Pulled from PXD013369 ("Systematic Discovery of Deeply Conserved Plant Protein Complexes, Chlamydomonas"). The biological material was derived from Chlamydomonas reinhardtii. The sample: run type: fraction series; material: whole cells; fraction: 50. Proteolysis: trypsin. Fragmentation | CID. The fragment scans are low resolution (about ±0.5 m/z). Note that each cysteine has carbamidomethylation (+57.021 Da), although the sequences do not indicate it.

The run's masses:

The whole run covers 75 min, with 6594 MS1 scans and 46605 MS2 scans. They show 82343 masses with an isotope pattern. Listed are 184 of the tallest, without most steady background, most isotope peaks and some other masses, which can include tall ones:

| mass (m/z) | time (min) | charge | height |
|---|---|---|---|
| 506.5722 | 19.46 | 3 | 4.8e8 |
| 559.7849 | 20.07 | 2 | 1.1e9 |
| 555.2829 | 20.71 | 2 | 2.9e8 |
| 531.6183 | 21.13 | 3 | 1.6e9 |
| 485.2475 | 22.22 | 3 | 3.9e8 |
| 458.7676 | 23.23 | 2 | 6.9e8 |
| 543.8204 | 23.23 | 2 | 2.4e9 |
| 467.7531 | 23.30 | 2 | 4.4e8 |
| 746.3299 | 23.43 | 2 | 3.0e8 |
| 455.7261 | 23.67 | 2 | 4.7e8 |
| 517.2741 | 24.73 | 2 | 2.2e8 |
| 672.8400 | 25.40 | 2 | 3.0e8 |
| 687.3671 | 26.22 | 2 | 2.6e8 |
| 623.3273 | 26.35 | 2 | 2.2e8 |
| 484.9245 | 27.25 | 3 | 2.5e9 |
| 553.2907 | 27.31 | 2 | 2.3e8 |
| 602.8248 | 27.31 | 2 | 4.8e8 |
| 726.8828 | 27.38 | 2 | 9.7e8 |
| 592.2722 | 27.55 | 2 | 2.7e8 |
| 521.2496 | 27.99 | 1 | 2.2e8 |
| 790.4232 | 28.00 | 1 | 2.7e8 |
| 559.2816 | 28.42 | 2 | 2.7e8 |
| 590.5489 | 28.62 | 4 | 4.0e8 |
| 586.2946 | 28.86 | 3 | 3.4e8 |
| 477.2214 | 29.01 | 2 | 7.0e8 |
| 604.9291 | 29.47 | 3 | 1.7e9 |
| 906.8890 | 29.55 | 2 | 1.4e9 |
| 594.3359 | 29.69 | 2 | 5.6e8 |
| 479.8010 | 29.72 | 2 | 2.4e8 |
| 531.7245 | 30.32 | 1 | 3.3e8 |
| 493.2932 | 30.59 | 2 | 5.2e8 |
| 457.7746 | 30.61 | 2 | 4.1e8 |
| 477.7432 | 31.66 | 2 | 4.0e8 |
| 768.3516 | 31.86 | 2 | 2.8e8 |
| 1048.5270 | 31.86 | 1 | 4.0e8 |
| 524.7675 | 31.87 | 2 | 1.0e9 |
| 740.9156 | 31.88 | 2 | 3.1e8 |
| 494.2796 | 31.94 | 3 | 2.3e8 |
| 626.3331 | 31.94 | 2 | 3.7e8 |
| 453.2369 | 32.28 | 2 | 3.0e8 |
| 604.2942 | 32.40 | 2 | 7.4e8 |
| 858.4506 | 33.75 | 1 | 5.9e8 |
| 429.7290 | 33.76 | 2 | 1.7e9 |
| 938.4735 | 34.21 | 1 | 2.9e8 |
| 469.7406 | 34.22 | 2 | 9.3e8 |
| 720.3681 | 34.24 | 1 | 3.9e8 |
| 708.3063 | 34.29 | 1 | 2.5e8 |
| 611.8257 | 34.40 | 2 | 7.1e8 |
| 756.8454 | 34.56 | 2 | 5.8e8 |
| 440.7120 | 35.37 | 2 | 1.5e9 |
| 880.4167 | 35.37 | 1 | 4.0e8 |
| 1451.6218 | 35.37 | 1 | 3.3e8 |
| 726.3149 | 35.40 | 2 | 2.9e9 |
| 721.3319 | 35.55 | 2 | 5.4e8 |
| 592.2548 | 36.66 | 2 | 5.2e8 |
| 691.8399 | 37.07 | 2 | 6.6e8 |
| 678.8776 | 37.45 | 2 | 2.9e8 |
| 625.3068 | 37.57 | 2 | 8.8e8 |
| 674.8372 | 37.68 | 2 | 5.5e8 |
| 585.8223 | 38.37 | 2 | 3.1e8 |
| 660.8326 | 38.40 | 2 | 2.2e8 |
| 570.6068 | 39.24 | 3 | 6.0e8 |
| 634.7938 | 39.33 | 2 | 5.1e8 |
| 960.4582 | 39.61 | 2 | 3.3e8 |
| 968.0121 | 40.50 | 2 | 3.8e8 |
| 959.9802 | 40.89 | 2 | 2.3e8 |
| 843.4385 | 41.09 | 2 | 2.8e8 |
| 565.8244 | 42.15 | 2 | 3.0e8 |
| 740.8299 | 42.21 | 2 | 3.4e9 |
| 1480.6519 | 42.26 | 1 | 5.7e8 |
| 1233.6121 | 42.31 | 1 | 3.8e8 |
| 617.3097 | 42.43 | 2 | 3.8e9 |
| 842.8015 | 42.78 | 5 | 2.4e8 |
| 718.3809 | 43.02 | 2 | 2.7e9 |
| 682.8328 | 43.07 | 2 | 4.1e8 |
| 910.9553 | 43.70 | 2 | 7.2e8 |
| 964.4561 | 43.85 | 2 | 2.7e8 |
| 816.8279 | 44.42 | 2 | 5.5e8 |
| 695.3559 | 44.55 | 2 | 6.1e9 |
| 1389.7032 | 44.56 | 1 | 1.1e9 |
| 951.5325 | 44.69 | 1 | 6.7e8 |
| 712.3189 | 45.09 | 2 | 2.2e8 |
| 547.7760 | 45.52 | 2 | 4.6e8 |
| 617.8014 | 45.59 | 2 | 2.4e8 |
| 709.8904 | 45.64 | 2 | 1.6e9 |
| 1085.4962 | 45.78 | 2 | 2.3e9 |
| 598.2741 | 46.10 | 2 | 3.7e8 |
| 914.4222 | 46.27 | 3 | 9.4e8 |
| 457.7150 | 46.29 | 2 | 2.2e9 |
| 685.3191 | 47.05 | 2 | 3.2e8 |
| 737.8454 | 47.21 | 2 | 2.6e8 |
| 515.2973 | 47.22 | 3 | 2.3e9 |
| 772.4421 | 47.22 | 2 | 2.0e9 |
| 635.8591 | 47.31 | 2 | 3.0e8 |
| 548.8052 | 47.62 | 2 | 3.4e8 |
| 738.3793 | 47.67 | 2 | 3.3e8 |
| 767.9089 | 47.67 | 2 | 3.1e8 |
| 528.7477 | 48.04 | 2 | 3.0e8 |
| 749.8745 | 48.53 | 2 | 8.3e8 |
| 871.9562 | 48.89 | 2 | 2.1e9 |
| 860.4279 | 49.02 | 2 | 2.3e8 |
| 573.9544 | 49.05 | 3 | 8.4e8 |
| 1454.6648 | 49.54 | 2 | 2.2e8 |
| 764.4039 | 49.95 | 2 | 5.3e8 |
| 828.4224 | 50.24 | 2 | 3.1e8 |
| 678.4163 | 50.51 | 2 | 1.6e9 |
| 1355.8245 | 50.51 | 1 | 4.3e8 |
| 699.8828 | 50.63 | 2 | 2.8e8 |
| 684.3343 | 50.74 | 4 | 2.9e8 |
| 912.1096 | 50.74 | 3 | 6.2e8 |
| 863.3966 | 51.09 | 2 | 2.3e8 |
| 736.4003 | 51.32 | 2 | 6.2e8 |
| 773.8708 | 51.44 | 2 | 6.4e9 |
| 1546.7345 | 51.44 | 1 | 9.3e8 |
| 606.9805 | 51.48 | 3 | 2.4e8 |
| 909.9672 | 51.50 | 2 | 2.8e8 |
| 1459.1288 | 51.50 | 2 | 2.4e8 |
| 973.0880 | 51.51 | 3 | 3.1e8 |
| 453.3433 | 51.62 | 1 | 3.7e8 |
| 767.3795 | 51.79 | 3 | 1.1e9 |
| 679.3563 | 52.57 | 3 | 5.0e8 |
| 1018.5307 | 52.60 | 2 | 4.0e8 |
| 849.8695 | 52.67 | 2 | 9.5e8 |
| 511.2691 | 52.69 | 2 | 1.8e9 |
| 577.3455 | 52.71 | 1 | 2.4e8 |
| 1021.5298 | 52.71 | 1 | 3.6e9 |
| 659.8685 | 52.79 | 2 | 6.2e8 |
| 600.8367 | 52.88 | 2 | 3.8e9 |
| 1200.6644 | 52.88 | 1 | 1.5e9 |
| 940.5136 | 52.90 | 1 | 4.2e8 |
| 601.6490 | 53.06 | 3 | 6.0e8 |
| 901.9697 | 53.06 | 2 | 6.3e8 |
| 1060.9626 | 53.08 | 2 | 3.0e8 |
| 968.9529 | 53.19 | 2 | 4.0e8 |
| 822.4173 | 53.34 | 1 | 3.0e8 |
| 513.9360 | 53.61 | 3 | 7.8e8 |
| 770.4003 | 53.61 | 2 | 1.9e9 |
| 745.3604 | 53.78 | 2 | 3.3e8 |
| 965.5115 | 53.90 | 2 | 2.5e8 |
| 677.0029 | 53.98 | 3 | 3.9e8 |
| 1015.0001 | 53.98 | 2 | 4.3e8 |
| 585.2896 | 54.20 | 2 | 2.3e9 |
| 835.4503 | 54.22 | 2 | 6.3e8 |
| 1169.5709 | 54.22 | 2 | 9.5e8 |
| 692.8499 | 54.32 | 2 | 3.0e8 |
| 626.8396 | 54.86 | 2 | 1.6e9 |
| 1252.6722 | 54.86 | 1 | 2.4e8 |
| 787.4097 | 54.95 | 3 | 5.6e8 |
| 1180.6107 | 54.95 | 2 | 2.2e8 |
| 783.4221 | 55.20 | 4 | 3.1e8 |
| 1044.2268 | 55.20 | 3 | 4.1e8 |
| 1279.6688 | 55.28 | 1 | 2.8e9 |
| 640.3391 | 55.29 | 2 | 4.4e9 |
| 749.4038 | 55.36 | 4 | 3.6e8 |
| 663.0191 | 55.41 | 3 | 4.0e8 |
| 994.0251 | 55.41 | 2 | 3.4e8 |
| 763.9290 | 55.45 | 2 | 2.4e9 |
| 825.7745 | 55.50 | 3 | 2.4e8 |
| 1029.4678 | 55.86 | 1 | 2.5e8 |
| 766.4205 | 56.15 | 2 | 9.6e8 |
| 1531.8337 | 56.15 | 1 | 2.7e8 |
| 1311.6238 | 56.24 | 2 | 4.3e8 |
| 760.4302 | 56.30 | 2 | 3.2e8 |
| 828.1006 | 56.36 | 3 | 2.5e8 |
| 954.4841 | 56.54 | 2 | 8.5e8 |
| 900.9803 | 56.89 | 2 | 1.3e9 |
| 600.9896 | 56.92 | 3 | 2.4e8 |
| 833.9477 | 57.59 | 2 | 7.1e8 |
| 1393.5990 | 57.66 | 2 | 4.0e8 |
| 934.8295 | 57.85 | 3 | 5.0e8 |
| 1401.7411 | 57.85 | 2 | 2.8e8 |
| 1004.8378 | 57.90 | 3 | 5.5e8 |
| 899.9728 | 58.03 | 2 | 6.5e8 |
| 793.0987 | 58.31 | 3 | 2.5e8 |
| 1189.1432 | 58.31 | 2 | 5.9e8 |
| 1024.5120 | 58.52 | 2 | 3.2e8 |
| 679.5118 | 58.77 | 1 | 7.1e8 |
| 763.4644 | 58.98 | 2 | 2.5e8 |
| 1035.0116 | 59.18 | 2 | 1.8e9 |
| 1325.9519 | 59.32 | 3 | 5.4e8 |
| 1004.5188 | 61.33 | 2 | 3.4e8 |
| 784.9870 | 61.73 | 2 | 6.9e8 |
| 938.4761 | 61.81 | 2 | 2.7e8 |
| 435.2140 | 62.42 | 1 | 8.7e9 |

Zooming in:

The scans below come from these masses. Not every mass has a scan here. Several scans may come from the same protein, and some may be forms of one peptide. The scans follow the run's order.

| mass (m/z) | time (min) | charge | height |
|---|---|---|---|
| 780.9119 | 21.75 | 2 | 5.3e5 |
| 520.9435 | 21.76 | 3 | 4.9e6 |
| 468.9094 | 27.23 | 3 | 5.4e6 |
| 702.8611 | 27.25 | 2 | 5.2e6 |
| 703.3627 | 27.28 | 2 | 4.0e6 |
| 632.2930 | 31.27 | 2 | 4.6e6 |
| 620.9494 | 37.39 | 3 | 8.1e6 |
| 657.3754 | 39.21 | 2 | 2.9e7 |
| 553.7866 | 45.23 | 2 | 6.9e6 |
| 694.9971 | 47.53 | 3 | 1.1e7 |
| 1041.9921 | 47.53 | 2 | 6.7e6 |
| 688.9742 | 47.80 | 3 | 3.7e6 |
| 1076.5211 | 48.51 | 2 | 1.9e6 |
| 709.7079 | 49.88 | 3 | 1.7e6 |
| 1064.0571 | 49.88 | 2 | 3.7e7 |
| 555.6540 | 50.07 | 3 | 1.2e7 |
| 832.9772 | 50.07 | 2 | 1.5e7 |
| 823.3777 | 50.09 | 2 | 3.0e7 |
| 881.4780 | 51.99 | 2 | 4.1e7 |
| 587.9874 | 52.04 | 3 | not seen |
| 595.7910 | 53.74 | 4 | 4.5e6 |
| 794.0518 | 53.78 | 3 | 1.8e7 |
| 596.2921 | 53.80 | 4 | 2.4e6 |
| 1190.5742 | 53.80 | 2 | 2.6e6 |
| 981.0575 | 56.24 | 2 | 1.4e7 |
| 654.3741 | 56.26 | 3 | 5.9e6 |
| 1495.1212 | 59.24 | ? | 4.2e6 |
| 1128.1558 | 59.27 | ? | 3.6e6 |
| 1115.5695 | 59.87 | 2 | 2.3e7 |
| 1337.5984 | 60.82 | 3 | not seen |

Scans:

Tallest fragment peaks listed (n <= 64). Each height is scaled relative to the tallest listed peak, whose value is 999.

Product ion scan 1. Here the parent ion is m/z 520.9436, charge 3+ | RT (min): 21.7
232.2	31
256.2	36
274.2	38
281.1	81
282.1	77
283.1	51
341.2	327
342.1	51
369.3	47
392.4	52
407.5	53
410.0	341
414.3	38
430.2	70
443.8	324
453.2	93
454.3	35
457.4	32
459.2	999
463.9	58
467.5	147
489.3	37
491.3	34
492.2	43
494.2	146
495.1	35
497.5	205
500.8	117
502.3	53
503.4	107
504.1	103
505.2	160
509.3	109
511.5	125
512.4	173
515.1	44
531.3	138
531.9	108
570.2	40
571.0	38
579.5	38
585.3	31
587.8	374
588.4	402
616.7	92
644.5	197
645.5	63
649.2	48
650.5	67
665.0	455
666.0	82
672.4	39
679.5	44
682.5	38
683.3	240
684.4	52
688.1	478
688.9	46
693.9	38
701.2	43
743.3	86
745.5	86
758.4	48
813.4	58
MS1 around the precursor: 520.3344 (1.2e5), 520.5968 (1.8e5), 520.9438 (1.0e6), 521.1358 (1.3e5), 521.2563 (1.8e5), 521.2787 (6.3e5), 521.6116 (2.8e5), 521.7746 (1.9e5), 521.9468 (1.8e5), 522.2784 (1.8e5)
Interpretation: ADSIIKDCEVVRR
Confidence: 99%
Close rivals: none in contention
Fragment matches: 274.2 [b(3)], 410.0 [y(6)++], 459.2 [y(11)+++], 467.5 [y(7)++], 497.5 [y(12)+++], 512.4 [y(4)-NH3], 531.3 [y(8)++], 587.8 [y(9)++], 644.5 [y(10)++], 688.1 [y(11)++], 693.9 [b(12)++], 743.3 [b(7)], 745.5 [y(12)++]

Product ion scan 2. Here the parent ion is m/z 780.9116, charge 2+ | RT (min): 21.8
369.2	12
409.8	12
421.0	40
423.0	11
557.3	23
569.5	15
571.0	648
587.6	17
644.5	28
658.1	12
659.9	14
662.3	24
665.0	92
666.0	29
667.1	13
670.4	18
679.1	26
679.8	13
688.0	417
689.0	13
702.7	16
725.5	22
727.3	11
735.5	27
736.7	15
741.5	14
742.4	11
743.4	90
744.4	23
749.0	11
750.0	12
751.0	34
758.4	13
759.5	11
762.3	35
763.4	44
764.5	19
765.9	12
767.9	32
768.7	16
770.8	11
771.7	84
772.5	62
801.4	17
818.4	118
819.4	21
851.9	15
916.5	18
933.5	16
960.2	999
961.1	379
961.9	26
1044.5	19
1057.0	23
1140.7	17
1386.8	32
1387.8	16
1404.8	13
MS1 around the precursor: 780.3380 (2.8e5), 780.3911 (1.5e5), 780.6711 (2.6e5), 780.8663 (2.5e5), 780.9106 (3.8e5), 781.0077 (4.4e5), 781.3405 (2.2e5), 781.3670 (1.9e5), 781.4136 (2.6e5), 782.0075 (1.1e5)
Same neutral mass as scan 1, in a different charge state and at about the same time. Recurring here: that scan's b(7), y(10)++ and y(11)++.
Interpretation: ADSIIKDCEVVRR
Confidence: 99%
Close rivals: none in contention
Fragment matches: 644.5 [y(10)++], 679.1 [y(11)-H2O++], 688.0 [y(11)++], 725.5 [b(7)-H2O], 743.4 [b(7)], 744.4 [b(7) 13C], 771.7 [p-H2O++], 818.4 [y(6)], 819.4 [y(6) 13C], 1386.8 [b(12)], 1387.8 [b(12) 13C]

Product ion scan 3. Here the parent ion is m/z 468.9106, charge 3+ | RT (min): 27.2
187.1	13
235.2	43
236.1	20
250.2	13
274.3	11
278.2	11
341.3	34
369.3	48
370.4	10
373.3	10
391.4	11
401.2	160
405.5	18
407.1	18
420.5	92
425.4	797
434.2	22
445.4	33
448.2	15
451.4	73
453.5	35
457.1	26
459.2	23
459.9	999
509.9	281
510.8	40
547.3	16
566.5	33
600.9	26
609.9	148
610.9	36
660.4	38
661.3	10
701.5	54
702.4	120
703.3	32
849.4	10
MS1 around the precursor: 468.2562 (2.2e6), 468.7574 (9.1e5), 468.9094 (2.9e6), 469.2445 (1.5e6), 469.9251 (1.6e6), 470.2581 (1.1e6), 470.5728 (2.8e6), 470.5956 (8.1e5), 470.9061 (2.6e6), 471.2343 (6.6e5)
Against scan 1, this peptide measures about 156.10 Da lighter. Shifted by that mass, divided by the ion's charge: scan 1's y(8)++ to 453.5 (y(7)++ here), y(9)++ to 509.9 (y(8)++ here), y(11)++ to 609.9 (y(10)++ here).
Interpretation: ADSIIKDCEVVR
Confidence: 90%
Close rivals: none in contention
Fragment matches: 369.3 [b(4)-H2O], 370.4 [b(4)-H2O 13C], 453.5 [y(7)++], 509.9 [y(8)++], 600.9 [y(10)-H2O++], 609.9 [y(10)++]

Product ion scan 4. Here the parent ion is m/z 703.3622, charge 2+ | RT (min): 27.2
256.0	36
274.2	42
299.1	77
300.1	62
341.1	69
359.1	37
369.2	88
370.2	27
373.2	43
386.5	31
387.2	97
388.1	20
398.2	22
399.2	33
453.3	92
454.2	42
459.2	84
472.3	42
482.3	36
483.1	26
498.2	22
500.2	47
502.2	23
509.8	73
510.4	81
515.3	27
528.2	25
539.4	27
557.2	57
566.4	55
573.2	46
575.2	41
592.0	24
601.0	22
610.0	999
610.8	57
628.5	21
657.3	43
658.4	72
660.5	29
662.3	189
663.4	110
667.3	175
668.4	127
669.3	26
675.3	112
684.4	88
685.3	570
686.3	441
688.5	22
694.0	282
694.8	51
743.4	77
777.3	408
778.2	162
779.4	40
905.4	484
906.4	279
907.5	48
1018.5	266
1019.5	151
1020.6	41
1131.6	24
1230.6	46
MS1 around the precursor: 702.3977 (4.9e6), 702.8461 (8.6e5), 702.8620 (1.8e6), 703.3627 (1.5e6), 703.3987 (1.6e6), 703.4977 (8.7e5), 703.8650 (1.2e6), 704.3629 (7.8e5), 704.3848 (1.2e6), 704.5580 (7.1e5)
Interpretation: ADSIIKDCEVVR as its M+1 isotope
Confidence: 99%
Close rivals: none in contention
Fragment matches: 256.0 [b(3)-H2O], 359.1 [a(4)], 369.2 [b(4)-H2O], 370.2 [b(4)-H2O 13C], 373.2 [y(3)], 387.2 [b(4)], 388.1 [b(4) 13C], 453.3 [y(7)++], 472.3 [a(5)], 482.3 [b(5)-H2O], 500.2 [b(5)], 502.2 [y(4)], 509.8 [y(8)++], 610.0 [y(10)++], 662.3 [y(5)], 667.3 [y(11)++], 694.0 [p-H2O++], 743.4 [b(7)], 777.3 [y(6)], 778.2 [y(6) 13C], 905.4 [y(7)], 906.4 [y(7) 13C], 1018.5 [y(8)], 1019.5 [y(8) 13C], 1230.6 [b(11)]

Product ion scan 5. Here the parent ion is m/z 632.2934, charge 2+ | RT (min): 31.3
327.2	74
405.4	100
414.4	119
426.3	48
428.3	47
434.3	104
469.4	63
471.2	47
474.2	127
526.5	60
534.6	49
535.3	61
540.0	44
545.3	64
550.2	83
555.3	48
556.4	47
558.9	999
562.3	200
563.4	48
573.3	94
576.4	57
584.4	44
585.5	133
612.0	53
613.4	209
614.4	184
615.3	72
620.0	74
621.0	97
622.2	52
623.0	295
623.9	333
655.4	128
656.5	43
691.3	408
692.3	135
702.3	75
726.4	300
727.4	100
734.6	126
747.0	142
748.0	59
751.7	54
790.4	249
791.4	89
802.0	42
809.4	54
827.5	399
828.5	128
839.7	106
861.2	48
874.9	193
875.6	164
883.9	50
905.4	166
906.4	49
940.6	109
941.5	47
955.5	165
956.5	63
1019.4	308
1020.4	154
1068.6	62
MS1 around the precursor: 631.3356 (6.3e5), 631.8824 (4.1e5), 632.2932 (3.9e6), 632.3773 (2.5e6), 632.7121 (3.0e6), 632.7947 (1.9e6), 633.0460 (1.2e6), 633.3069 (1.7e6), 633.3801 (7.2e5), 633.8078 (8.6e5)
Interpretation: FPNDVEQMQR
Confidence: 99%
Close rivals: none in contention
Fragment matches: 434.3 [y(3)], 474.2 [b(4)], 555.3 [b(5)-H2O], 558.9 [y(9)++], 562.3 [y(4)], 563.4 [y(4) 13C], 573.3 [b(5)], 691.3 [y(5)], 692.3 [y(5) 13C], 702.3 [b(6)], 790.4 [y(6)], 791.4 [y(6) 13C], 905.4 [y(7)], 906.4 [y(7) 13C], 1019.4 [y(8)], 1020.4 [y(8) 13C]

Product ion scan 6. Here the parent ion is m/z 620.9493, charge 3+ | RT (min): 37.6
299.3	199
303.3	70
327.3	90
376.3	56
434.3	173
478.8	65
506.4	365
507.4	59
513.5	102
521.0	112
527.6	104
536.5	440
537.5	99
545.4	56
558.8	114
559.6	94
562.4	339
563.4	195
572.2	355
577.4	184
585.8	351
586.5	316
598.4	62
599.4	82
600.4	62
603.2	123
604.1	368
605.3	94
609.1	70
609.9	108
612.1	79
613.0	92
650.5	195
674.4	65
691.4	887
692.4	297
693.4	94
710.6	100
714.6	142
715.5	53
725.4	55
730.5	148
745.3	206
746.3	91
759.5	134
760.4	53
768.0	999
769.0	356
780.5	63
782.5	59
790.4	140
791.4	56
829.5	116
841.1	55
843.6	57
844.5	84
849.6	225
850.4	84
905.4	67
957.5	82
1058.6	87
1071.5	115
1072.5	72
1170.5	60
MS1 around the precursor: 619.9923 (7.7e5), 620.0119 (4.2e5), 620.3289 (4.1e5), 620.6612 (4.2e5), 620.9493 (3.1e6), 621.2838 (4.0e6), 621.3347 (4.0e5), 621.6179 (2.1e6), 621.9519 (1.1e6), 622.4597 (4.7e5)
Relative to scan 5, this peptide measures about 597.25 Da heavier. Shared peaks include that scan's y(3), y(4), y(5), y(6), y(7) and y(9)++. Moved by the same mass: scan 5's b(4) to 1071.5 (b(8) here), b(5) to 1170.5 (b(9) here).
Interpretation: YYDRFPNDVEQMQR
Confidence: 99%
Close rivals: none in contention
Fragment matches: 299.3 [a(2)], 303.3 [y(2)], 327.3 [b(2)], 434.3 [y(3)], 478.8 [b(7)++], 536.5 [b(8)++], 558.8 [y(9)++], 562.4 [y(4)], 585.8 [b(9)++], 598.4 [b(4)], 650.5 [b(10)++], 674.4 [y(5)-NH3], 691.4 [y(5)], 692.4 [y(5) 13C], 710.6 [y(11)++], 714.6 [b(11)++], 745.3 [b(5)], 746.3 [b(5) 13C], 768.0 [y(12)++], 790.4 [y(6)], 791.4 [y(6) 13C], 849.6 [y(13)++], 905.4 [y(7)], 1071.5 [b(8)], 1072.5 [b(8) 13C], 1170.5 [b(9)]

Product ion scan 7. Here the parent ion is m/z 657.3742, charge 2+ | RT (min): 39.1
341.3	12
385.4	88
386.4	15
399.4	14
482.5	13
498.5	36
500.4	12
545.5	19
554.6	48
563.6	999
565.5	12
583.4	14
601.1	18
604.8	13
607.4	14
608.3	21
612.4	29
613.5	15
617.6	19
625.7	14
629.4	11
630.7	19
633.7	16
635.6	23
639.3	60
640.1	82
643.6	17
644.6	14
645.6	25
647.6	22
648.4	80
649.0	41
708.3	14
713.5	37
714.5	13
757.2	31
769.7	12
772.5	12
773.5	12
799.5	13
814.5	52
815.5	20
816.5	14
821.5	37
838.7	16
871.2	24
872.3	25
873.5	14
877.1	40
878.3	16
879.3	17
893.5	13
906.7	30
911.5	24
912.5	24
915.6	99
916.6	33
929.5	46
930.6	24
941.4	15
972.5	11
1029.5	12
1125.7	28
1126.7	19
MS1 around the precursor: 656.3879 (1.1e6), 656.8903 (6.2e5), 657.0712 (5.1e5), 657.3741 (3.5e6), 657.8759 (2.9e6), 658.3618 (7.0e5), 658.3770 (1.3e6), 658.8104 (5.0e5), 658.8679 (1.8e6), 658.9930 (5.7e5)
Interpretation: STPITTTNLPLR
Confidence: 99%
Close rivals: none in contention
Fragment matches: 385.4 [y(3)], 386.4 [y(3) 13C], 498.5 [y(4)], 563.6 [y(10)++], 612.4 [y(5)], 613.5 [y(5) 13C], 648.4 [p-H2O++], 713.5 [y(6)], 714.5 [y(6) 13C], 814.5 [y(7)], 815.5 [y(7) 13C], 911.5 [b(9)-H2O], 915.6 [y(8)], 916.6 [y(8) 13C], 929.5 [b(9)], 930.6 [b(9) 13C], 1125.7 [y(10)], 1126.7 [y(10) 13C]

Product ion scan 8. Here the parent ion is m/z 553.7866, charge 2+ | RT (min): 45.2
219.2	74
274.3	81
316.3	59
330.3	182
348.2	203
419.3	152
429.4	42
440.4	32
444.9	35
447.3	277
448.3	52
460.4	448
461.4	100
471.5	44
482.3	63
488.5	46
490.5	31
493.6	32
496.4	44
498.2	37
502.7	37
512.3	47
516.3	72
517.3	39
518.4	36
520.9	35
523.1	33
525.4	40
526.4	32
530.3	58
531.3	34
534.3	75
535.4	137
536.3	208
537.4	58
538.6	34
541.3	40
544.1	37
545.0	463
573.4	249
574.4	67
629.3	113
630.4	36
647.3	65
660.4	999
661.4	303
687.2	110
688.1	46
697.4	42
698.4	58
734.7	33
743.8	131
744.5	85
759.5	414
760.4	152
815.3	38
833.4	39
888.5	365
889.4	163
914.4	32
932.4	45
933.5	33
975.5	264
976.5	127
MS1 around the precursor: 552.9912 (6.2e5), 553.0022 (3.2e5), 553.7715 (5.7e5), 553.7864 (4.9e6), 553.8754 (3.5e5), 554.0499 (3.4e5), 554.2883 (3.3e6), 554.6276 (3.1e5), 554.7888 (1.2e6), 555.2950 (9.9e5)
Interpretation: MSEVSIWVR
Confidence: 99%
Close rivals: none in contention
Fragment matches: 219.2 [b(2)], 274.3 [y(2)], 330.3 [b(3)-H2O], 348.2 [b(3)], 447.3 [b(4)], 448.3 [b(4) 13C], 460.4 [y(3)], 461.4 [y(3) 13C], 516.3 [b(5)-H2O], 534.3 [b(5)], 545.0 [p-H2O++], 573.4 [y(4)], 574.4 [y(4) 13C], 629.3 [b(6)-H2O], 630.4 [b(6)-H2O 13C], 647.3 [b(6)], 660.4 [y(5)], 661.4 [y(5) 13C], 759.5 [y(6)], 760.4 [y(6) 13C], 888.5 [y(7)], 889.4 [y(7) 13C], 975.5 [y(8)], 976.5 [y(8) 13C]

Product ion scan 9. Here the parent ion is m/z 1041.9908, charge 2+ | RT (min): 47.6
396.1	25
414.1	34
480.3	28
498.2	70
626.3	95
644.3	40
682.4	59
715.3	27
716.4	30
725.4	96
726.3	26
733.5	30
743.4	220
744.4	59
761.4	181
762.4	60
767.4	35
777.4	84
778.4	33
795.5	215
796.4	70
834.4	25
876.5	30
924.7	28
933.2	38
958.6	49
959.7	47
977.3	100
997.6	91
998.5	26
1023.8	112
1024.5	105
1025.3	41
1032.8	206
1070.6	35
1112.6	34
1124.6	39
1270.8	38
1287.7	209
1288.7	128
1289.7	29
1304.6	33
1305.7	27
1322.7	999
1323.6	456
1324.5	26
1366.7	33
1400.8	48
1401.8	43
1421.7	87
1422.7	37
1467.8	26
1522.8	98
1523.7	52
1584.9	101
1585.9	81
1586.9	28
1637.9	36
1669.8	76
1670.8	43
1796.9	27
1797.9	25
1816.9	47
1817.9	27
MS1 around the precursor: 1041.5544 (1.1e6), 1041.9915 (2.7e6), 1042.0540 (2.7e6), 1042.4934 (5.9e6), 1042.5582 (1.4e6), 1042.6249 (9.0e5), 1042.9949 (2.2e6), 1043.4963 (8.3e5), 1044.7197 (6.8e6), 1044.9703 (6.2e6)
Interpretation: EHFFTVPLDYNGSEATAGK
Confidence: 99%
Close rivals: none in contention
Fragment matches: 396.1 [b(3)-H2O], 414.1 [b(3)], 644.3 [b(5)-H2O], 682.4 [b(11)++], 733.5 [a(6)], 743.4 [b(6)-H2O], 761.4 [b(6)], 762.4 [b(6) 13C], 834.4 [y(9)], 997.6 [y(10)], 998.5 [y(10) 13C], 1032.8 [p-H2O++], 1112.6 [y(11)], 1304.6 [y(13)-H2O], 1322.7 [y(13)], 1323.6 [y(13) 13C], 1421.7 [y(14)], 1422.7 [y(14) 13C], 1522.8 [y(15)], 1523.7 [y(15) 13C], 1669.8 [y(16)], 1670.8 [y(16) 13C], 1816.9 [y(17)], 1817.9 [y(17) 13C]

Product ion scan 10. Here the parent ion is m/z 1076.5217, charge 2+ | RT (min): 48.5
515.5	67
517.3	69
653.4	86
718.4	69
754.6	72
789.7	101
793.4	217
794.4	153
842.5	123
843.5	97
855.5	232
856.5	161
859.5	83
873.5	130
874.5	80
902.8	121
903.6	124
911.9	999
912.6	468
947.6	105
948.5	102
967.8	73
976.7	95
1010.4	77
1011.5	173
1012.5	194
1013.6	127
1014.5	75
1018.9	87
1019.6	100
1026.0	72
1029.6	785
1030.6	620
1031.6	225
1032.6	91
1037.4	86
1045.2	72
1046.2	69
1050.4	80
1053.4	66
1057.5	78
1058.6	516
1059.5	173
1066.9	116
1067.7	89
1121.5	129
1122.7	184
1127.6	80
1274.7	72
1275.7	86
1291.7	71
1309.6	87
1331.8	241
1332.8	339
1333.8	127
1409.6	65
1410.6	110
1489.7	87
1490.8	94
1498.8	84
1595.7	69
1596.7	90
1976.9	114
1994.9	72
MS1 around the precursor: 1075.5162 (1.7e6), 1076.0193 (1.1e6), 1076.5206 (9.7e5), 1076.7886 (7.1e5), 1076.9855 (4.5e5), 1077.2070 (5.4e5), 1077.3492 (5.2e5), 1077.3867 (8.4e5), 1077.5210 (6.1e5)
Interpretation: AQEPFASQFDAVAAAEEGRR as its M+2 isotope
Confidence: 85%
Close rivals: none in contention
Fragment matches: 515.5 [y(10)++], 517.3 [y(4)], 789.7 [y(15)++], 842.5 [b(8)-NH3 or y(8)-NH3], 859.5 [y(8) or b(8)], 911.9 [y(17)++], 1011.5 [y(10)-H2O], 1012.5 [y(10)-NH3], 1013.6 [y(10)-NH3 13C], 1029.6 [y(10)], 1030.6 [y(10) 13C], 1121.5 [b(10)], 1127.6 [y(11)-NH3], 1489.7 [y(14)-NH3], 1490.8 [y(14)-NH3 13C]

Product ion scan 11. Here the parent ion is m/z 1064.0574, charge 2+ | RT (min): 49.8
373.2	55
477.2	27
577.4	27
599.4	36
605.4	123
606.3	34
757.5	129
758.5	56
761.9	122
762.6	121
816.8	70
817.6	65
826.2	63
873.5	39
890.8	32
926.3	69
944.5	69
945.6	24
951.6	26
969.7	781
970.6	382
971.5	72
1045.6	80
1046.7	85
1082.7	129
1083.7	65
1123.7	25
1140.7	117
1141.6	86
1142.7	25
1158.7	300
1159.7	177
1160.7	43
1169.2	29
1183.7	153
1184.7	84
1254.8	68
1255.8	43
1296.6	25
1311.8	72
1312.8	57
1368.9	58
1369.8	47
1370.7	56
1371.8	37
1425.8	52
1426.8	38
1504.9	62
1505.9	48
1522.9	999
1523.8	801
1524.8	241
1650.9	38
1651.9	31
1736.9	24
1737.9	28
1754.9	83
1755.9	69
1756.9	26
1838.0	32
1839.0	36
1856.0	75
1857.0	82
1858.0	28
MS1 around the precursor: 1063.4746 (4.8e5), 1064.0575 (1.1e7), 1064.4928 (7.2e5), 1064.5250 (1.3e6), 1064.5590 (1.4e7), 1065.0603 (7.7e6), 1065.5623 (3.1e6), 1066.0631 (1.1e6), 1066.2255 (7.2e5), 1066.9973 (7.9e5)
Interpretation: YLAEQPGGGATLPDGTLLTPR
Confidence: 99%
Close rivals: none in contention
Fragment matches: 373.2 [y(3)], 477.2 [b(4)], 577.4 [a(5)], 599.4 [y(5)], 605.4 [b(5)], 606.3 [b(5) 13C], 757.5 [y(7)], 758.5 [y(7) 13C], 761.9 [y(16)++], 826.2 [y(17)++], 873.5 [b(9)], 890.8 [y(18)++], 926.3 [y(19)++], 944.5 [b(10)], 945.6 [b(10) 13C], 951.6 [y(9)-H2O], 969.7 [y(9)], 970.6 [y(9) 13C], 1045.6 [b(11)], 1082.7 [y(10)], 1083.7 [y(10) 13C], 1140.7 [b(12)-H2O], 1158.7 [b(12)], 1159.7 [b(12) 13C], 1183.7 [y(11)], 1184.7 [y(11) 13C], 1254.8 [y(12)], 1311.8 [y(13)], 1312.8 [y(13) 13C], 1368.9 [y(14)], 1369.8 [y(14) 13C], 1370.7 [b(14)], 1371.8 [b(14) 13C], 1425.8 [y(15)], 1426.8 [y(15) 13C], 1504.9 [y(16)-H2O], 1522.9 [y(16)], 1523.8 [y(16) 13C], 1650.9 [y(17)], 1651.9 [y(17) 13C], 1736.9 [b(18)-H2O], 1737.9 [b(18)-NH3], 1754.9 [b(18)], 1755.9 [b(18) 13C], 1838.0 [b(19)-H2O], 1856.0 [b(19)], 1857.0 [b(19) 13C]

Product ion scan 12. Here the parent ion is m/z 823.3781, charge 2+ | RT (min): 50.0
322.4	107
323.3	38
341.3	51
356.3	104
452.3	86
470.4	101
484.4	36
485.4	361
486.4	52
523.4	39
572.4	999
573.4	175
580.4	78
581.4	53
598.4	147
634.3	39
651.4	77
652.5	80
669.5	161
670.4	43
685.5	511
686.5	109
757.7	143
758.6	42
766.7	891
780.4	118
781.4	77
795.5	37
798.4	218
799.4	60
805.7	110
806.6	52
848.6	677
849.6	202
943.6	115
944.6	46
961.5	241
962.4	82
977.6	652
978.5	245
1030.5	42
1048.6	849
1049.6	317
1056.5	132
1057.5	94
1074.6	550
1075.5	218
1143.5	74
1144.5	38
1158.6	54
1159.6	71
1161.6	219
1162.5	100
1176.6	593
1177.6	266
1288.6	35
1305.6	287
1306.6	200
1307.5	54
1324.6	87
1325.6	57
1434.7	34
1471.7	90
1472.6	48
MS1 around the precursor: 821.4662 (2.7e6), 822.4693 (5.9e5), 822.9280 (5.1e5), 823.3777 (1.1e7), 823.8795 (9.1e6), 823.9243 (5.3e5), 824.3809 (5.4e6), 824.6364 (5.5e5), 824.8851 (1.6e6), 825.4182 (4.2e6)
Interpretation: GGPEEQAEYLSYFR
Confidence: 99%
Close rivals: none in contention
Fragment matches: 322.4 [y(2)], 341.3 [b(4)], 452.3 [b(5)-H2O], 470.4 [b(5)], 485.4 [y(3)], 486.4 [y(3) 13C], 572.4 [y(4)], 573.4 [y(4) 13C], 580.4 [b(6)-H2O], 598.4 [b(6)], 651.4 [b(7)-H2O], 652.5 [b(7)-NH3], 669.5 [b(7)], 670.4 [b(7) 13C], 685.5 [y(5)], 686.5 [y(5) 13C], 757.7 [y(12)-H2O++], 766.7 [y(12)++], 780.4 [b(8)-H2O], 798.4 [b(8)], 799.4 [b(8) 13C], 848.6 [y(6)], 849.6 [y(6) 13C], 961.5 [b(9)], 962.4 [b(9) 13C], 977.6 [y(7)], 978.5 [y(7) 13C], 1030.5 [y(8)-H2O], 1048.6 [y(8)], 1049.6 [y(8) 13C], 1056.5 [b(10)-H2O], 1074.6 [b(10)], 1075.5 [b(10) 13C], 1143.5 [b(11)-H2O], 1158.6 [y(9)-H2O], 1159.6 [y(9)-NH3], 1161.6 [b(11)], 1162.5 [b(11) 13C], 1176.6 [y(9)], 1177.6 [y(9) 13C], 1288.6 [y(10)-NH3], 1305.6 [y(10)], 1306.6 [y(10) 13C], 1324.6 [b(12)], 1325.6 [b(12) 13C], 1434.7 [y(11)], 1471.7 [b(13)], 1472.6 [b(13) 13C]

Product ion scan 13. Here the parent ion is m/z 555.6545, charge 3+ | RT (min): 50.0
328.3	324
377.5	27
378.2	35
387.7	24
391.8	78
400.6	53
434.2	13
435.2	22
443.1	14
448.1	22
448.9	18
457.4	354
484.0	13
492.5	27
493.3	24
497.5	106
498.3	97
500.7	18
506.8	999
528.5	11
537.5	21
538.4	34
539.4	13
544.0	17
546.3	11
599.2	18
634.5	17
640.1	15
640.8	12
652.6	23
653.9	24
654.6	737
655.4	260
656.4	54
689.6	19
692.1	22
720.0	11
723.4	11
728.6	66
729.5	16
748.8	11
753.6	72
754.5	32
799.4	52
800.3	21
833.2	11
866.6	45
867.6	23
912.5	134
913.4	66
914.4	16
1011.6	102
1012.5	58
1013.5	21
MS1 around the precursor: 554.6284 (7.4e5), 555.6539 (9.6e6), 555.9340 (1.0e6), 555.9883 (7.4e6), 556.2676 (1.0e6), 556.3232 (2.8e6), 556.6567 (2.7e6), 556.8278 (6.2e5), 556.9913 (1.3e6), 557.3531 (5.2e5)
Interpretation: HEVGQTFLVPGLVIR
Confidence: 99%
Close rivals: none in contention
Fragment matches: 377.5 [y(7)++], 497.5 [b(9)-H2O++], 506.8 [b(9)++], 654.6 [y(6)], 655.4 [y(6) 13C], 753.6 [y(7)], 754.5 [y(7) 13C], 799.4 [b(7)], 800.3 [b(7) 13C], 866.6 [y(8)], 867.6 [y(8) 13C], 912.5 [b(8)], 913.4 [b(8) 13C], 1011.6 [b(9)], 1012.5 [b(9) 13C]

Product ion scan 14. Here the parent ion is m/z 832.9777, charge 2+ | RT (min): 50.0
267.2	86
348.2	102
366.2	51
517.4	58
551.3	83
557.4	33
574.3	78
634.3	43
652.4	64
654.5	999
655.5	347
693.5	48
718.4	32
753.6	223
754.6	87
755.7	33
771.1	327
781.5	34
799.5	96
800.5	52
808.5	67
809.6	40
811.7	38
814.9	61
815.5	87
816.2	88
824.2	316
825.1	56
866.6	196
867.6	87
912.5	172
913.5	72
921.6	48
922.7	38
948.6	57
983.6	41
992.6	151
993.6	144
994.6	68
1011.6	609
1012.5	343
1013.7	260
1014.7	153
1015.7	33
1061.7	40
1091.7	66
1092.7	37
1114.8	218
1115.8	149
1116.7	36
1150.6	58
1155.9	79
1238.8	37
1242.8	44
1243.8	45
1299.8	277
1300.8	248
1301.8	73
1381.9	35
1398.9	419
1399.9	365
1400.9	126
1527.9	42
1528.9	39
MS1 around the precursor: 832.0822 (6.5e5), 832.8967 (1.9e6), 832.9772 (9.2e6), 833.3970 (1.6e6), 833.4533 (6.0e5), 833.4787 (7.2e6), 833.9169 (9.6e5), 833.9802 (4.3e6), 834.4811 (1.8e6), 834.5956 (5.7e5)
Same neutral mass as scan 13, at another charge and at about the same time. The peaks in common include that scan's b(7), b(8), b(9), y(6), y(7) and y(8).
Interpretation: HEVGQTFLVPGLVIR
Confidence: 99%
Close rivals: none in contention
Fragment matches: 267.2 [b(2)], 348.2 [b(3)-H2O], 366.2 [b(3)], 551.3 [b(5)], 557.4 [y(5)], 634.3 [b(6)-H2O], 652.4 [b(6)], 654.5 [y(6)], 655.5 [y(6) 13C], 753.6 [y(7)], 754.6 [y(7) 13C], 781.5 [b(7)-H2O], 799.5 [b(7)], 800.5 [b(7) 13C], 824.2 [p-H2O++], 866.6 [y(8)], 867.6 [y(8) 13C], 912.5 [b(8)], 913.5 [b(8) 13C], 983.6 [a(9)], 1011.6 [b(9)], 1012.5 [b(9) 13C], 1013.7 [y(9)], 1014.7 [y(9) 13C], 1091.7 [b(10)-NH3], 1092.7 [b(10)-NH3 13C], 1114.8 [y(10)], 1115.8 [y(10) 13C], 1242.8 [y(11)], 1299.8 [y(12)], 1300.8 [y(12) 13C], 1381.9 [y(13)-NH3], 1398.9 [y(13)], 1399.9 [y(13) 13C], 1527.9 [y(14)], 1528.9 [y(14) 13C]

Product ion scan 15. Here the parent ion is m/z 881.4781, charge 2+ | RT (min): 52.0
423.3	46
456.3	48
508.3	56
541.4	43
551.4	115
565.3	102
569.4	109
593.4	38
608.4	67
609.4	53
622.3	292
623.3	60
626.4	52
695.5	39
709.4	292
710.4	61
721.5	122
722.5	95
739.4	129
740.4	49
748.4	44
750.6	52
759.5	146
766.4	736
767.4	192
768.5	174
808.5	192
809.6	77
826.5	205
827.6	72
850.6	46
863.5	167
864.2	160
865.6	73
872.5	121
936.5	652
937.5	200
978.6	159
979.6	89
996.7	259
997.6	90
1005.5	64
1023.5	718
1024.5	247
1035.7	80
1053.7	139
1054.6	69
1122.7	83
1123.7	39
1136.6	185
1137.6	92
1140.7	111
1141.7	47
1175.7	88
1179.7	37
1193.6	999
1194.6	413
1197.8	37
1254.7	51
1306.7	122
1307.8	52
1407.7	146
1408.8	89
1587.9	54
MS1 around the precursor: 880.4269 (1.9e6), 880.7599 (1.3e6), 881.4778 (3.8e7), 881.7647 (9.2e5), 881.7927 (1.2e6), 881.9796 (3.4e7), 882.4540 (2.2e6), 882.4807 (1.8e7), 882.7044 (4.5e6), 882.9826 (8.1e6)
Interpretation: LLQTLGLSGLGSGGGFER
Confidence: 99%
Close rivals: none in contention
Fragment matches: 456.3 [b(4)], 508.3 [y(4)], 541.4 [a(5)], 551.4 [b(5)-H2O], 565.3 [y(5)], 569.4 [b(5)], 608.4 [b(6)-H2O], 622.3 [y(6)], 623.3 [y(6) 13C], 626.4 [b(6)], 695.5 [y(15)-H2O++], 709.4 [y(7)], 710.4 [y(7) 13C], 721.5 [b(7)-H2O], 739.4 [b(7)], 740.4 [b(7) 13C], 748.4 [y(8)-H2O], 759.5 [y(16)-H2O++], 766.4 [y(8)], 767.4 [y(8) 13C], 808.5 [b(8)-H2O], 826.5 [b(8)], 827.6 [b(8) 13C], 865.6 [b(9)-H2O], 872.5 [p-H2O++], 936.5 [y(10)], 937.5 [y(10) 13C], 978.6 [b(10)-H2O], 996.7 [b(10)], 997.6 [b(10) 13C], 1005.5 [y(11)-H2O], 1023.5 [y(11)], 1024.5 [y(11) 13C], 1035.7 [b(11)-H2O], 1053.7 [b(11)], 1054.6 [b(11) 13C], 1122.7 [b(12)-H2O], 1136.6 [y(12)], 1137.6 [y(12) 13C], 1140.7 [b(12)], 1141.7 [b(12) 13C], 1175.7 [y(13)-H2O], 1179.7 [b(13)-H2O], 1193.6 [y(13)], 1194.6 [y(13) 13C], 1197.8 [b(13)], 1254.7 [b(14)], 1306.7 [y(14)], 1307.8 [y(14) 13C], 1407.7 [y(15)], 1408.8 [y(15) 13C], 1587.9 [b(17)]

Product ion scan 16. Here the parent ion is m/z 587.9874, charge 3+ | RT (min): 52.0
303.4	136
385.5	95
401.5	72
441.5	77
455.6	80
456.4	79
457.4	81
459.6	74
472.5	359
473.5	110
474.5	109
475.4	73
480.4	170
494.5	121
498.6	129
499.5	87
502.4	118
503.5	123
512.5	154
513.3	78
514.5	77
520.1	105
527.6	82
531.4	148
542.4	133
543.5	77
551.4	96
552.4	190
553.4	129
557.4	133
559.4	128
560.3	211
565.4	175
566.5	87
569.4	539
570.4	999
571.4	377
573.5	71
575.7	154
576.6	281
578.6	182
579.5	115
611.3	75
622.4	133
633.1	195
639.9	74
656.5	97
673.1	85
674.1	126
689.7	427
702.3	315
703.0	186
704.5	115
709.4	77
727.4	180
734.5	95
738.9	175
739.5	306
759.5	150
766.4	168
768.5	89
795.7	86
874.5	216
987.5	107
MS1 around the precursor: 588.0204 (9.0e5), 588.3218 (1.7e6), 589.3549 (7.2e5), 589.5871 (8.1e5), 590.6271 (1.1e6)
Same neutral mass as scan 15, at another charge and at about the same time. The peaks in common include scan 15's b(5), b(7), y(5), y(6), y(7) and y(8).
Interpretation: LLQTLGLSGLGSGGGFER
Confidence: 99%
Close rivals: none in contention
Fragment matches: 512.5 [y(11)++], 527.6 [b(11)++], 551.4 [b(5)-H2O], 552.4 [b(5)-NH3], 565.4 [y(5)], 566.5 [y(5) 13C], 569.4 [b(5)], 622.4 [y(6)], 656.5 [b(15)++], 704.5 [y(15)++], 709.4 [y(7)], 739.5 [b(7)], 766.4 [y(8)], 768.5 [y(16)++]

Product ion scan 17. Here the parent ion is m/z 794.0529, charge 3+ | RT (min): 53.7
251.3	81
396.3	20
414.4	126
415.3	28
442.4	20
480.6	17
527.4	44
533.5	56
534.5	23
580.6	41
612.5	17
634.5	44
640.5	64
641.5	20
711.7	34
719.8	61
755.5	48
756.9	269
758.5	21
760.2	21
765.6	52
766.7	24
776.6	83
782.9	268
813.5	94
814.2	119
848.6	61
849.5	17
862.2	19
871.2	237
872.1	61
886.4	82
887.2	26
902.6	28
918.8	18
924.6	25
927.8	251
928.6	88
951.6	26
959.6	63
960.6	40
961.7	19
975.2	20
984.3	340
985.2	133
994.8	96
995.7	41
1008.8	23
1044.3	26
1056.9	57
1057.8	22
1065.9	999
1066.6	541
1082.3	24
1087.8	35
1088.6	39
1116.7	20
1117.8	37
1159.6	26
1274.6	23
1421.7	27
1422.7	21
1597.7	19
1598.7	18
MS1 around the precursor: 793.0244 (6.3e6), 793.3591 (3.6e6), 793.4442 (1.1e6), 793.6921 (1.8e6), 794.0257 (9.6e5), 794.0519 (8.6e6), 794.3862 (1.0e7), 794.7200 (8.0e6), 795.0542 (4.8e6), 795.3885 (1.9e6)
Interpretation: LHYLLDGFFDAEGHMTPAFAK
Confidence: 99%
Close rivals: none in contention
Fragment matches: 251.3 [b(2)], 414.4 [b(3)], 415.3 [b(3) 13C], 527.4 [b(4)], 533.5 [y(5)], 534.5 [y(5) 13C], 580.6 [y(11)++], 634.5 [y(6)], 640.5 [b(5)], 641.5 [b(5) 13C], 755.5 [b(6)], 765.6 [y(7)], 766.7 [y(7) 13C], 813.5 [y(15)++], 871.2 [y(16)++], 902.6 [y(8)], 924.6 [b(16)++], 927.8 [y(17)++], 984.3 [y(18)++], 1008.8 [b(18)++], 1065.9 [y(19)++], 1082.3 [b(19)++], 1117.8 [b(20)++], 1159.6 [y(11)]

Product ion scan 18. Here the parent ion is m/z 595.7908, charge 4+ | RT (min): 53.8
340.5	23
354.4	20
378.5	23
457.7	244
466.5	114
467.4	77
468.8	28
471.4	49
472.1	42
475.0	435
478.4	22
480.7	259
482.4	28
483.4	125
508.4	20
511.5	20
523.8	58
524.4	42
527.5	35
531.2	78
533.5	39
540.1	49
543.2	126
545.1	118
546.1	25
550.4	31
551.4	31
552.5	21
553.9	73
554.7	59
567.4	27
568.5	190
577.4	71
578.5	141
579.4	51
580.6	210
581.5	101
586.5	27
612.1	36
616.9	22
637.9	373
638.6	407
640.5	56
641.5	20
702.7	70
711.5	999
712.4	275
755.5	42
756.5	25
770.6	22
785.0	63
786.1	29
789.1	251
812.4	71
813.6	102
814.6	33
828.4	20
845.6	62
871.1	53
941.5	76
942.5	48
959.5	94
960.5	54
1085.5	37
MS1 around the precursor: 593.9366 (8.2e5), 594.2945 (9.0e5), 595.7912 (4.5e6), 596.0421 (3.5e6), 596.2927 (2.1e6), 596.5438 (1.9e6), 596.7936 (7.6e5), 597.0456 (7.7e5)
The same neutral mass as scan 17, at another charge and at about the same time. Recurring here: that scan's b(5), b(6), y(11)++, y(15)++ and y(16)++.
Interpretation: LHYLLDGFFDAEGHMTPAFAK
Confidence: 99%
Close rivals: none in contention
Fragment matches: 475.0 [y(13)+++], 480.7 [b(8)++ or y(9)++], 545.1 [y(10)++], 580.6 [y(11)++], 637.9 [y(12)++], 640.5 [b(5)], 641.5 [b(5) 13C], 711.5 [y(13)++ or b(12)++], 755.5 [b(6)], 756.5 [b(6) 13C], 785.0 [y(14)++], 812.4 [b(7)], 813.6 [y(15)++], 871.1 [y(16)++], 959.5 [y(9) or b(8)]

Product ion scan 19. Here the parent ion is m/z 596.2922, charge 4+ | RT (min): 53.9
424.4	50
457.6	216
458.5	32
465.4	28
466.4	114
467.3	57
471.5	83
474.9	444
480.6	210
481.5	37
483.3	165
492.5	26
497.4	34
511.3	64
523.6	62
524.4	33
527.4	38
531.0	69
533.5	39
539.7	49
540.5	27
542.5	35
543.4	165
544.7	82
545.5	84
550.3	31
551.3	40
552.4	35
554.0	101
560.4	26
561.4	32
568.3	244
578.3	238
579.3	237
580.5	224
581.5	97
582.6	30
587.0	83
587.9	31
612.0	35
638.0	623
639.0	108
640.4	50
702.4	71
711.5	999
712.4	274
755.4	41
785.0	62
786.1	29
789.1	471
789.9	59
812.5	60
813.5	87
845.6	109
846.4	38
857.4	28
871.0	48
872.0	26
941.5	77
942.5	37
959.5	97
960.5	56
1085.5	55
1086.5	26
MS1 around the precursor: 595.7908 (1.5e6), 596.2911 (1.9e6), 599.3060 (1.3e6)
Interpretation: LHYLLDGFFDAEGHMTPAFAK as its M+2 isotope
Confidence: 99%
Close rivals: none in contention
Fragment matches: 474.9 [y(13)+++], 480.6 [b(8)++ or y(9)++], 527.4 [b(4)], 544.7 [y(10)++], 554.0 [b(9)++], 638.0 [y(12)++], 640.4 [b(5)], 711.5 [y(13)++ or b(12)++], 755.4 [b(6)], 785.0 [y(14)++], 812.5 [b(7)], 813.5 [y(15)++], 871.0 [y(16)++], 959.5 [y(9) or b(8)]

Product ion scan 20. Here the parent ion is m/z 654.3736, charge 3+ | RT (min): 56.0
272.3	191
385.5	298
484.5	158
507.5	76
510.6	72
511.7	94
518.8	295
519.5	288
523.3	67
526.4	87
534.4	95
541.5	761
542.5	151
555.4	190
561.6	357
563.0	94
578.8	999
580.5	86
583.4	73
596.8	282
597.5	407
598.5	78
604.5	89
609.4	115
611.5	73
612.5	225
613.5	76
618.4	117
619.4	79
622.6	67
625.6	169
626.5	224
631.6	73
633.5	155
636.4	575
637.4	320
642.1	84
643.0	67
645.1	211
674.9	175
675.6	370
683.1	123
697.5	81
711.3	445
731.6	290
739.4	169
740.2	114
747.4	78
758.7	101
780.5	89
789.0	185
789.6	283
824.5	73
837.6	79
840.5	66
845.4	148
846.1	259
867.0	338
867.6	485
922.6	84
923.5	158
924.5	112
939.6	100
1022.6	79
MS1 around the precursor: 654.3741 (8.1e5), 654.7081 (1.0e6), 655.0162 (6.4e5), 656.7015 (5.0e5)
Interpretation: EVPGTLPGTVAVEVAGVLPR
Confidence: 99%
Close rivals: none in contention
Fragment matches: 272.3 [y(2)], 385.5 [y(3)], 484.5 [y(4)], 523.3 [y(5)-H2O], 541.5 [y(5)], 542.5 [y(5) 13C], 555.4 [y(11)++], 561.6 [b(12)++], 597.5 [b(6)], 598.5 [b(6) 13C], 612.5 [y(6)], 613.5 [y(6) 13C], 675.6 [b(14)++], 683.1 [y(14)++], 711.3 [b(15)++], 739.4 [b(16)++ or y(15)++], 789.0 [b(17)++], 840.5 [y(8)], 867.0 [y(18)++], 939.6 [y(9)], 1022.6 [b(11)]

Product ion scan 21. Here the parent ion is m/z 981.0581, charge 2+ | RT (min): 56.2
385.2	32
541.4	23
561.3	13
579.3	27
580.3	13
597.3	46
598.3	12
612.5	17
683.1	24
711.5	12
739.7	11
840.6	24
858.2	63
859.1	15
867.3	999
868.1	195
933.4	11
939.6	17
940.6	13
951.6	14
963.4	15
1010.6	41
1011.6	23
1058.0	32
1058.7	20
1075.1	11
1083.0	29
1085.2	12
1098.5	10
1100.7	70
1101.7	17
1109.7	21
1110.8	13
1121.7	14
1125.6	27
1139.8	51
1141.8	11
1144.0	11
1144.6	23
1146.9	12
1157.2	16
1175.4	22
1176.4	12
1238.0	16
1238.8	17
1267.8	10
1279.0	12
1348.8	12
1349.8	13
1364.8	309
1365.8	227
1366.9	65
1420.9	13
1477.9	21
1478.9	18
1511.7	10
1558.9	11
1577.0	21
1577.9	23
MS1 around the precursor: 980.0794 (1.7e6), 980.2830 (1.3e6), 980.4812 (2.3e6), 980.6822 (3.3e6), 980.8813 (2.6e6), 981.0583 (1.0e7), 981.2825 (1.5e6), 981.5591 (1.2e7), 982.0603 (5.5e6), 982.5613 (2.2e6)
The same neutral mass as scan 20, in a different charge state and at about the same time. The peaks in common include that scan's b(6), y(3), y(5), y(6), y(8), y(9), y(14)++ and y(18)++.
Interpretation: EVPGTLPGTVAVEVAGVLPR
Confidence: 99%
Close rivals: none in contention
Fragment matches: 385.2 [y(3)], 541.4 [y(5)], 579.3 [b(6)-H2O], 580.3 [b(6)-H2O 13C], 597.3 [b(6)], 598.3 [b(6) 13C], 612.5 [y(6)], 683.1 [y(14)++], 711.5 [y(7)], 840.6 [y(8)], 867.3 [y(18)++], 939.6 [y(9)], 940.6 [y(9) 13C], 951.6 [b(10)], 1010.6 [y(10)], 1011.6 [y(10) 13C], 1109.7 [y(11)], 1110.8 [y(11) 13C], 1121.7 [b(12)], 1349.8 [b(14)], 1364.8 [y(14)], 1365.8 [y(14) 13C], 1577.0 [b(17)], 1577.9 [b(17) 13C]

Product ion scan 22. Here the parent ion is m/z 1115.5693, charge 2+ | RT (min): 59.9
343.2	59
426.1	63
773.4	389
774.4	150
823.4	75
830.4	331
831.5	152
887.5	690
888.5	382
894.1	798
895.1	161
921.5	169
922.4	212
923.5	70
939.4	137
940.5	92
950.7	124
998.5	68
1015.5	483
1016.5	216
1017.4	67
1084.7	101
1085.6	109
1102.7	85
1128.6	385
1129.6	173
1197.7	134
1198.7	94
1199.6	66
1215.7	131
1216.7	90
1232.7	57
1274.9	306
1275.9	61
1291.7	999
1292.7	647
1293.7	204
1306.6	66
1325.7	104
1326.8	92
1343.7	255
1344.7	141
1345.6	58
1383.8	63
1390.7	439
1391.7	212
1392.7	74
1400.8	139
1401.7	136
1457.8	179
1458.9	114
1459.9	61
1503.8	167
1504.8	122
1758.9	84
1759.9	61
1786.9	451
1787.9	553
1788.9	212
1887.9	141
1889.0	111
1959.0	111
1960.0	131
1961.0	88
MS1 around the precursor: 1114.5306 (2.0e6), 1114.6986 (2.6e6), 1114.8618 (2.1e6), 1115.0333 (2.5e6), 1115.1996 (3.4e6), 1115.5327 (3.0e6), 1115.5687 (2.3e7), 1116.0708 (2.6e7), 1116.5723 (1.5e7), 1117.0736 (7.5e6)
Interpretation: NESLPWLVYLQGGPGFEAPR
Confidence: 99%
Close rivals: none in contention
Fragment matches: 343.2 [y(3)], 426.1 [b(4)-H2O], 773.4 [y(7)], 774.4 [y(7) 13C], 823.4 [b(7)-NH3], 830.4 [y(8)], 831.5 [y(8) 13C], 887.5 [y(9)], 888.5 [y(9) 13C], 894.1 [y(16)++], 921.5 [b(8)-H2O], 922.4 [b(8)-NH3], 923.5 [b(8)-NH3 13C], 939.4 [b(8)], 940.5 [b(8) 13C], 950.7 [y(17)++], 998.5 [y(10)-NH3], 1015.5 [y(10)], 1016.5 [y(10) 13C], 1084.7 [b(9)-H2O], 1085.6 [b(9)-NH3], 1102.7 [b(9)], 1128.6 [y(11)], 1129.6 [y(11) 13C], 1197.7 [b(10)-H2O], 1215.7 [b(10)], 1216.7 [b(10) 13C], 1291.7 [y(12)], 1292.7 [y(12) 13C], 1325.7 [b(11)-H2O], 1326.8 [b(11)-H2O 13C], 1343.7 [b(11)], 1344.7 [b(11) 13C], 1383.8 [b(12)-NH3], 1390.7 [y(13)], 1391.7 [y(13) 13C], 1400.8 [b(12)], 1401.7 [b(12) 13C], 1457.8 [b(13)], 1458.9 [b(13) 13C], 1503.8 [y(14)], 1504.8 [y(14) 13C], 1758.9 [b(16)], 1759.9 [b(16) 13C], 1786.9 [y(16)], 1787.9 [y(16) 13C], 1887.9 [b(17)], 1889.0 [b(17) 13C], 1959.0 [b(18)], 1960.0 [b(18) 13C]

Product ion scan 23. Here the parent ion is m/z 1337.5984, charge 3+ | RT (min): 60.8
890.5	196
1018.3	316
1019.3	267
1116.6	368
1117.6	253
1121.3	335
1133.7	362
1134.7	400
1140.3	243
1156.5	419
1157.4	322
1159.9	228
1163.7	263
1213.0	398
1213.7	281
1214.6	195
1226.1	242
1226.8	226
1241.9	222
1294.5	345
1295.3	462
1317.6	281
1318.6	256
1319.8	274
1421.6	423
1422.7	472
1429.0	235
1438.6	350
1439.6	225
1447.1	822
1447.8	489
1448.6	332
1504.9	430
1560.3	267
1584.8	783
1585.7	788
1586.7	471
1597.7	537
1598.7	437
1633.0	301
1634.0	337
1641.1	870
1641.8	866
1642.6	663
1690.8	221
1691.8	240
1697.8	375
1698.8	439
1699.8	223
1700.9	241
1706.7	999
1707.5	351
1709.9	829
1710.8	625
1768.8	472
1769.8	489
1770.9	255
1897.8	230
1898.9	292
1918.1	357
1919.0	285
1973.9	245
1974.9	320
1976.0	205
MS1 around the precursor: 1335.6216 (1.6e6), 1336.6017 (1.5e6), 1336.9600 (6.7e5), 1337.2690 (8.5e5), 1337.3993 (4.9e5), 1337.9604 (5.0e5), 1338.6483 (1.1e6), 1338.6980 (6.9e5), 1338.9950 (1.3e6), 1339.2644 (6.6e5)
Interpretation: AFDAWHSWDSN[+0.9840]PLYALVHEAIYCQGGEASNWAADR as its M+2 isotope
Confidence: 75%
Close rivals: AFDAWHSWDSNPLYALVHEAIYCQ[+0.9840]GGEASNWAADR as its M+2 isotope (15%)
Fragment matches, taking the likeliest candidate: 890.5 [y(8)], 1018.3 [y(18)++], 1116.6 [b(9)], 1117.6 [b(9) 13C], 1121.3 [b(19)++], 1133.7 [y(11)], 1140.3 [y(30)+++], 1156.5 [b(20)++], 1159.9 [y(21)++], 1213.0 [b(21)++], 1226.1 [y(32)+++], 1421.6 [y(13)], 1438.6 [b(24)++], 1447.1 [y(26)++], 1504.9 [y(27)++], 1560.3 [b(27)++], 1584.8 [y(14)], 1585.7 [y(14) 13C], 1597.7 [y(28)++], 1697.8 [y(15)], 1698.8 [y(15) 13C], 1709.9 [y(30)++], 1768.8 [y(16)], 1769.8 [y(16) 13C], 1897.8 [y(17)], 1898.9 [y(17) 13C], 1918.1 [b(34)++]

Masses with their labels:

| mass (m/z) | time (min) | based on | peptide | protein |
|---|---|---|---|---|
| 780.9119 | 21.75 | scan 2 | ADSIIKDCEVVRR | AB hydrolase-1 domain-containing protein (A0A2K3DYK2) |
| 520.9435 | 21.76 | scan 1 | ADSIIKDCEVVRR | AB hydrolase-1 domain-containing protein (A0A2K3DYK2) |
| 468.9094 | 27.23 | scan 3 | ADSIIKDCEVVR | AB hydrolase-1 domain-containing protein (A0A2K3DYK2) |
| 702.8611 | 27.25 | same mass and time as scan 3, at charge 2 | ADSIIKDCEVVR | AB hydrolase-1 domain-containing protein (A0A2K3DYK2) |
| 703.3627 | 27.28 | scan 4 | ADSIIKDCEVVR as its M+1 isotope | AB hydrolase-1 domain-containing protein (A0A2K3DYK2) |
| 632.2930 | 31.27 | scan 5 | FPNDVEQMQR | AB hydrolase-1 domain-containing protein (A0A2K3DYK2) |
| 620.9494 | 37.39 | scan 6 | YYDRFPNDVEQMQR | AB hydrolase-1 domain-containing protein (A0A2K3DYK2) |
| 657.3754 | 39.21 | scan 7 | STPITTTNLPLR | AB hydrolase-1 domain-containing protein (A0A2K3DYK2) |
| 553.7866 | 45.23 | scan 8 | MSEVSIWVR | AB hydrolase-1 domain-containing protein (A0A2K3DYK2) |
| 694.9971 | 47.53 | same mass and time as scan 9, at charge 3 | EHFFTVPLDYNGSEATAGK | AB hydrolase-1 domain-containing protein (A0A2K3DYK2) |
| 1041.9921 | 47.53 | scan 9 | EHFFTVPLDYNGSEATAGK | AB hydrolase-1 domain-containing protein (A0A2K3DYK2) |
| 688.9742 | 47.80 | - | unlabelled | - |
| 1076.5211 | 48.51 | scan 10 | AQEPFASQFDAVAAAEEGRR as its M+2 isotope | AB hydrolase-1 domain-containing protein (A0A2K3DYK2) |
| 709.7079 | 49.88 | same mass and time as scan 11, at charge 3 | YLAEQPGGGATLPDGTLLTPR | AB hydrolase-1 domain-containing protein (A0A2K3DYK2) |
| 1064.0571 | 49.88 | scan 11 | YLAEQPGGGATLPDGTLLTPR | AB hydrolase-1 domain-containing protein (A0A2K3DYK2) |
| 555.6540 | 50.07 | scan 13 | HEVGQTFLVPGLVIR | AB hydrolase-1 domain-containing protein (A0A2K3DYK2) |
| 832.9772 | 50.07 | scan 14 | HEVGQTFLVPGLVIR | AB hydrolase-1 domain-containing protein (A0A2K3DYK2) |
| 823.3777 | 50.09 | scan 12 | GGPEEQAEYLSYFR | AB hydrolase-1 domain-containing protein (A0A2K3DYK2) |
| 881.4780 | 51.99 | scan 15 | LLQTLGLSGLGSGGGFER | AB hydrolase-1 domain-containing protein (A0A2K3DYK2) |
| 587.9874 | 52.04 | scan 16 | LLQTLGLSGLGSGGGFER | AB hydrolase-1 domain-containing protein (A0A2K3DYK2) |
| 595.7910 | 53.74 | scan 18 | LHYLLDGFFDAEGHMTPAFAK | AB hydrolase-1 domain-containing protein (A0A2K3DYK2) |
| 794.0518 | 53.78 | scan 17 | LHYLLDGFFDAEGHMTPAFAK | AB hydrolase-1 domain-containing protein (A0A2K3DYK2) |
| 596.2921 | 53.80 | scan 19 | LHYLLDGFFDAEGHMTPAFAK as its M+2 isotope | AB hydrolase-1 domain-containing protein (A0A2K3DYK2) |
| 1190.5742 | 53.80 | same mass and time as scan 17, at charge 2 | LHYLLDGFFDAEGHMTPAFAK | AB hydrolase-1 domain-containing protein (A0A2K3DYK2) |
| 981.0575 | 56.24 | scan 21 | EVPGTLPGTVAVEVAGVLPR | AB hydrolase-1 domain-containing protein (A0A2K3DYK2) |
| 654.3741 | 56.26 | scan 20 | EVPGTLPGTVAVEVAGVLPR | AB hydrolase-1 domain-containing protein (A0A2K3DYK2) |
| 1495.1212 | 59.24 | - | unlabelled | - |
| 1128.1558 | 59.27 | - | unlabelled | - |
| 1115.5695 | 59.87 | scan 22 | NESLPWLVYLQGGPGFEAPR | AB hydrolase-1 domain-containing protein (A0A2K3DYK2) |
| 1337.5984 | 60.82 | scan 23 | AFDAWHSWDSN[+0.9840]PLYALVHEAIYCQGGEASNWAADR as its M+2 isotope (uncertain) | AB hydrolase-1 domain-containing protein (A0A2K3DYK2) |

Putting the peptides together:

- Scans 1, 2, 3, 4, 5, 6, 7, 8, 9, 10, 11, 12, 13, 14, 15, 16, 17, 18, 19, 20, 21, 22 and 23: 16 peptides of AB hydrolase-1 domain-containing protein (CHLRE_03g193700v5, A0A2K3DYK2). These scans cover residues 23-76, 91-119, 138-176, 248-261, 265-359 and 362-381 of its 492 residues.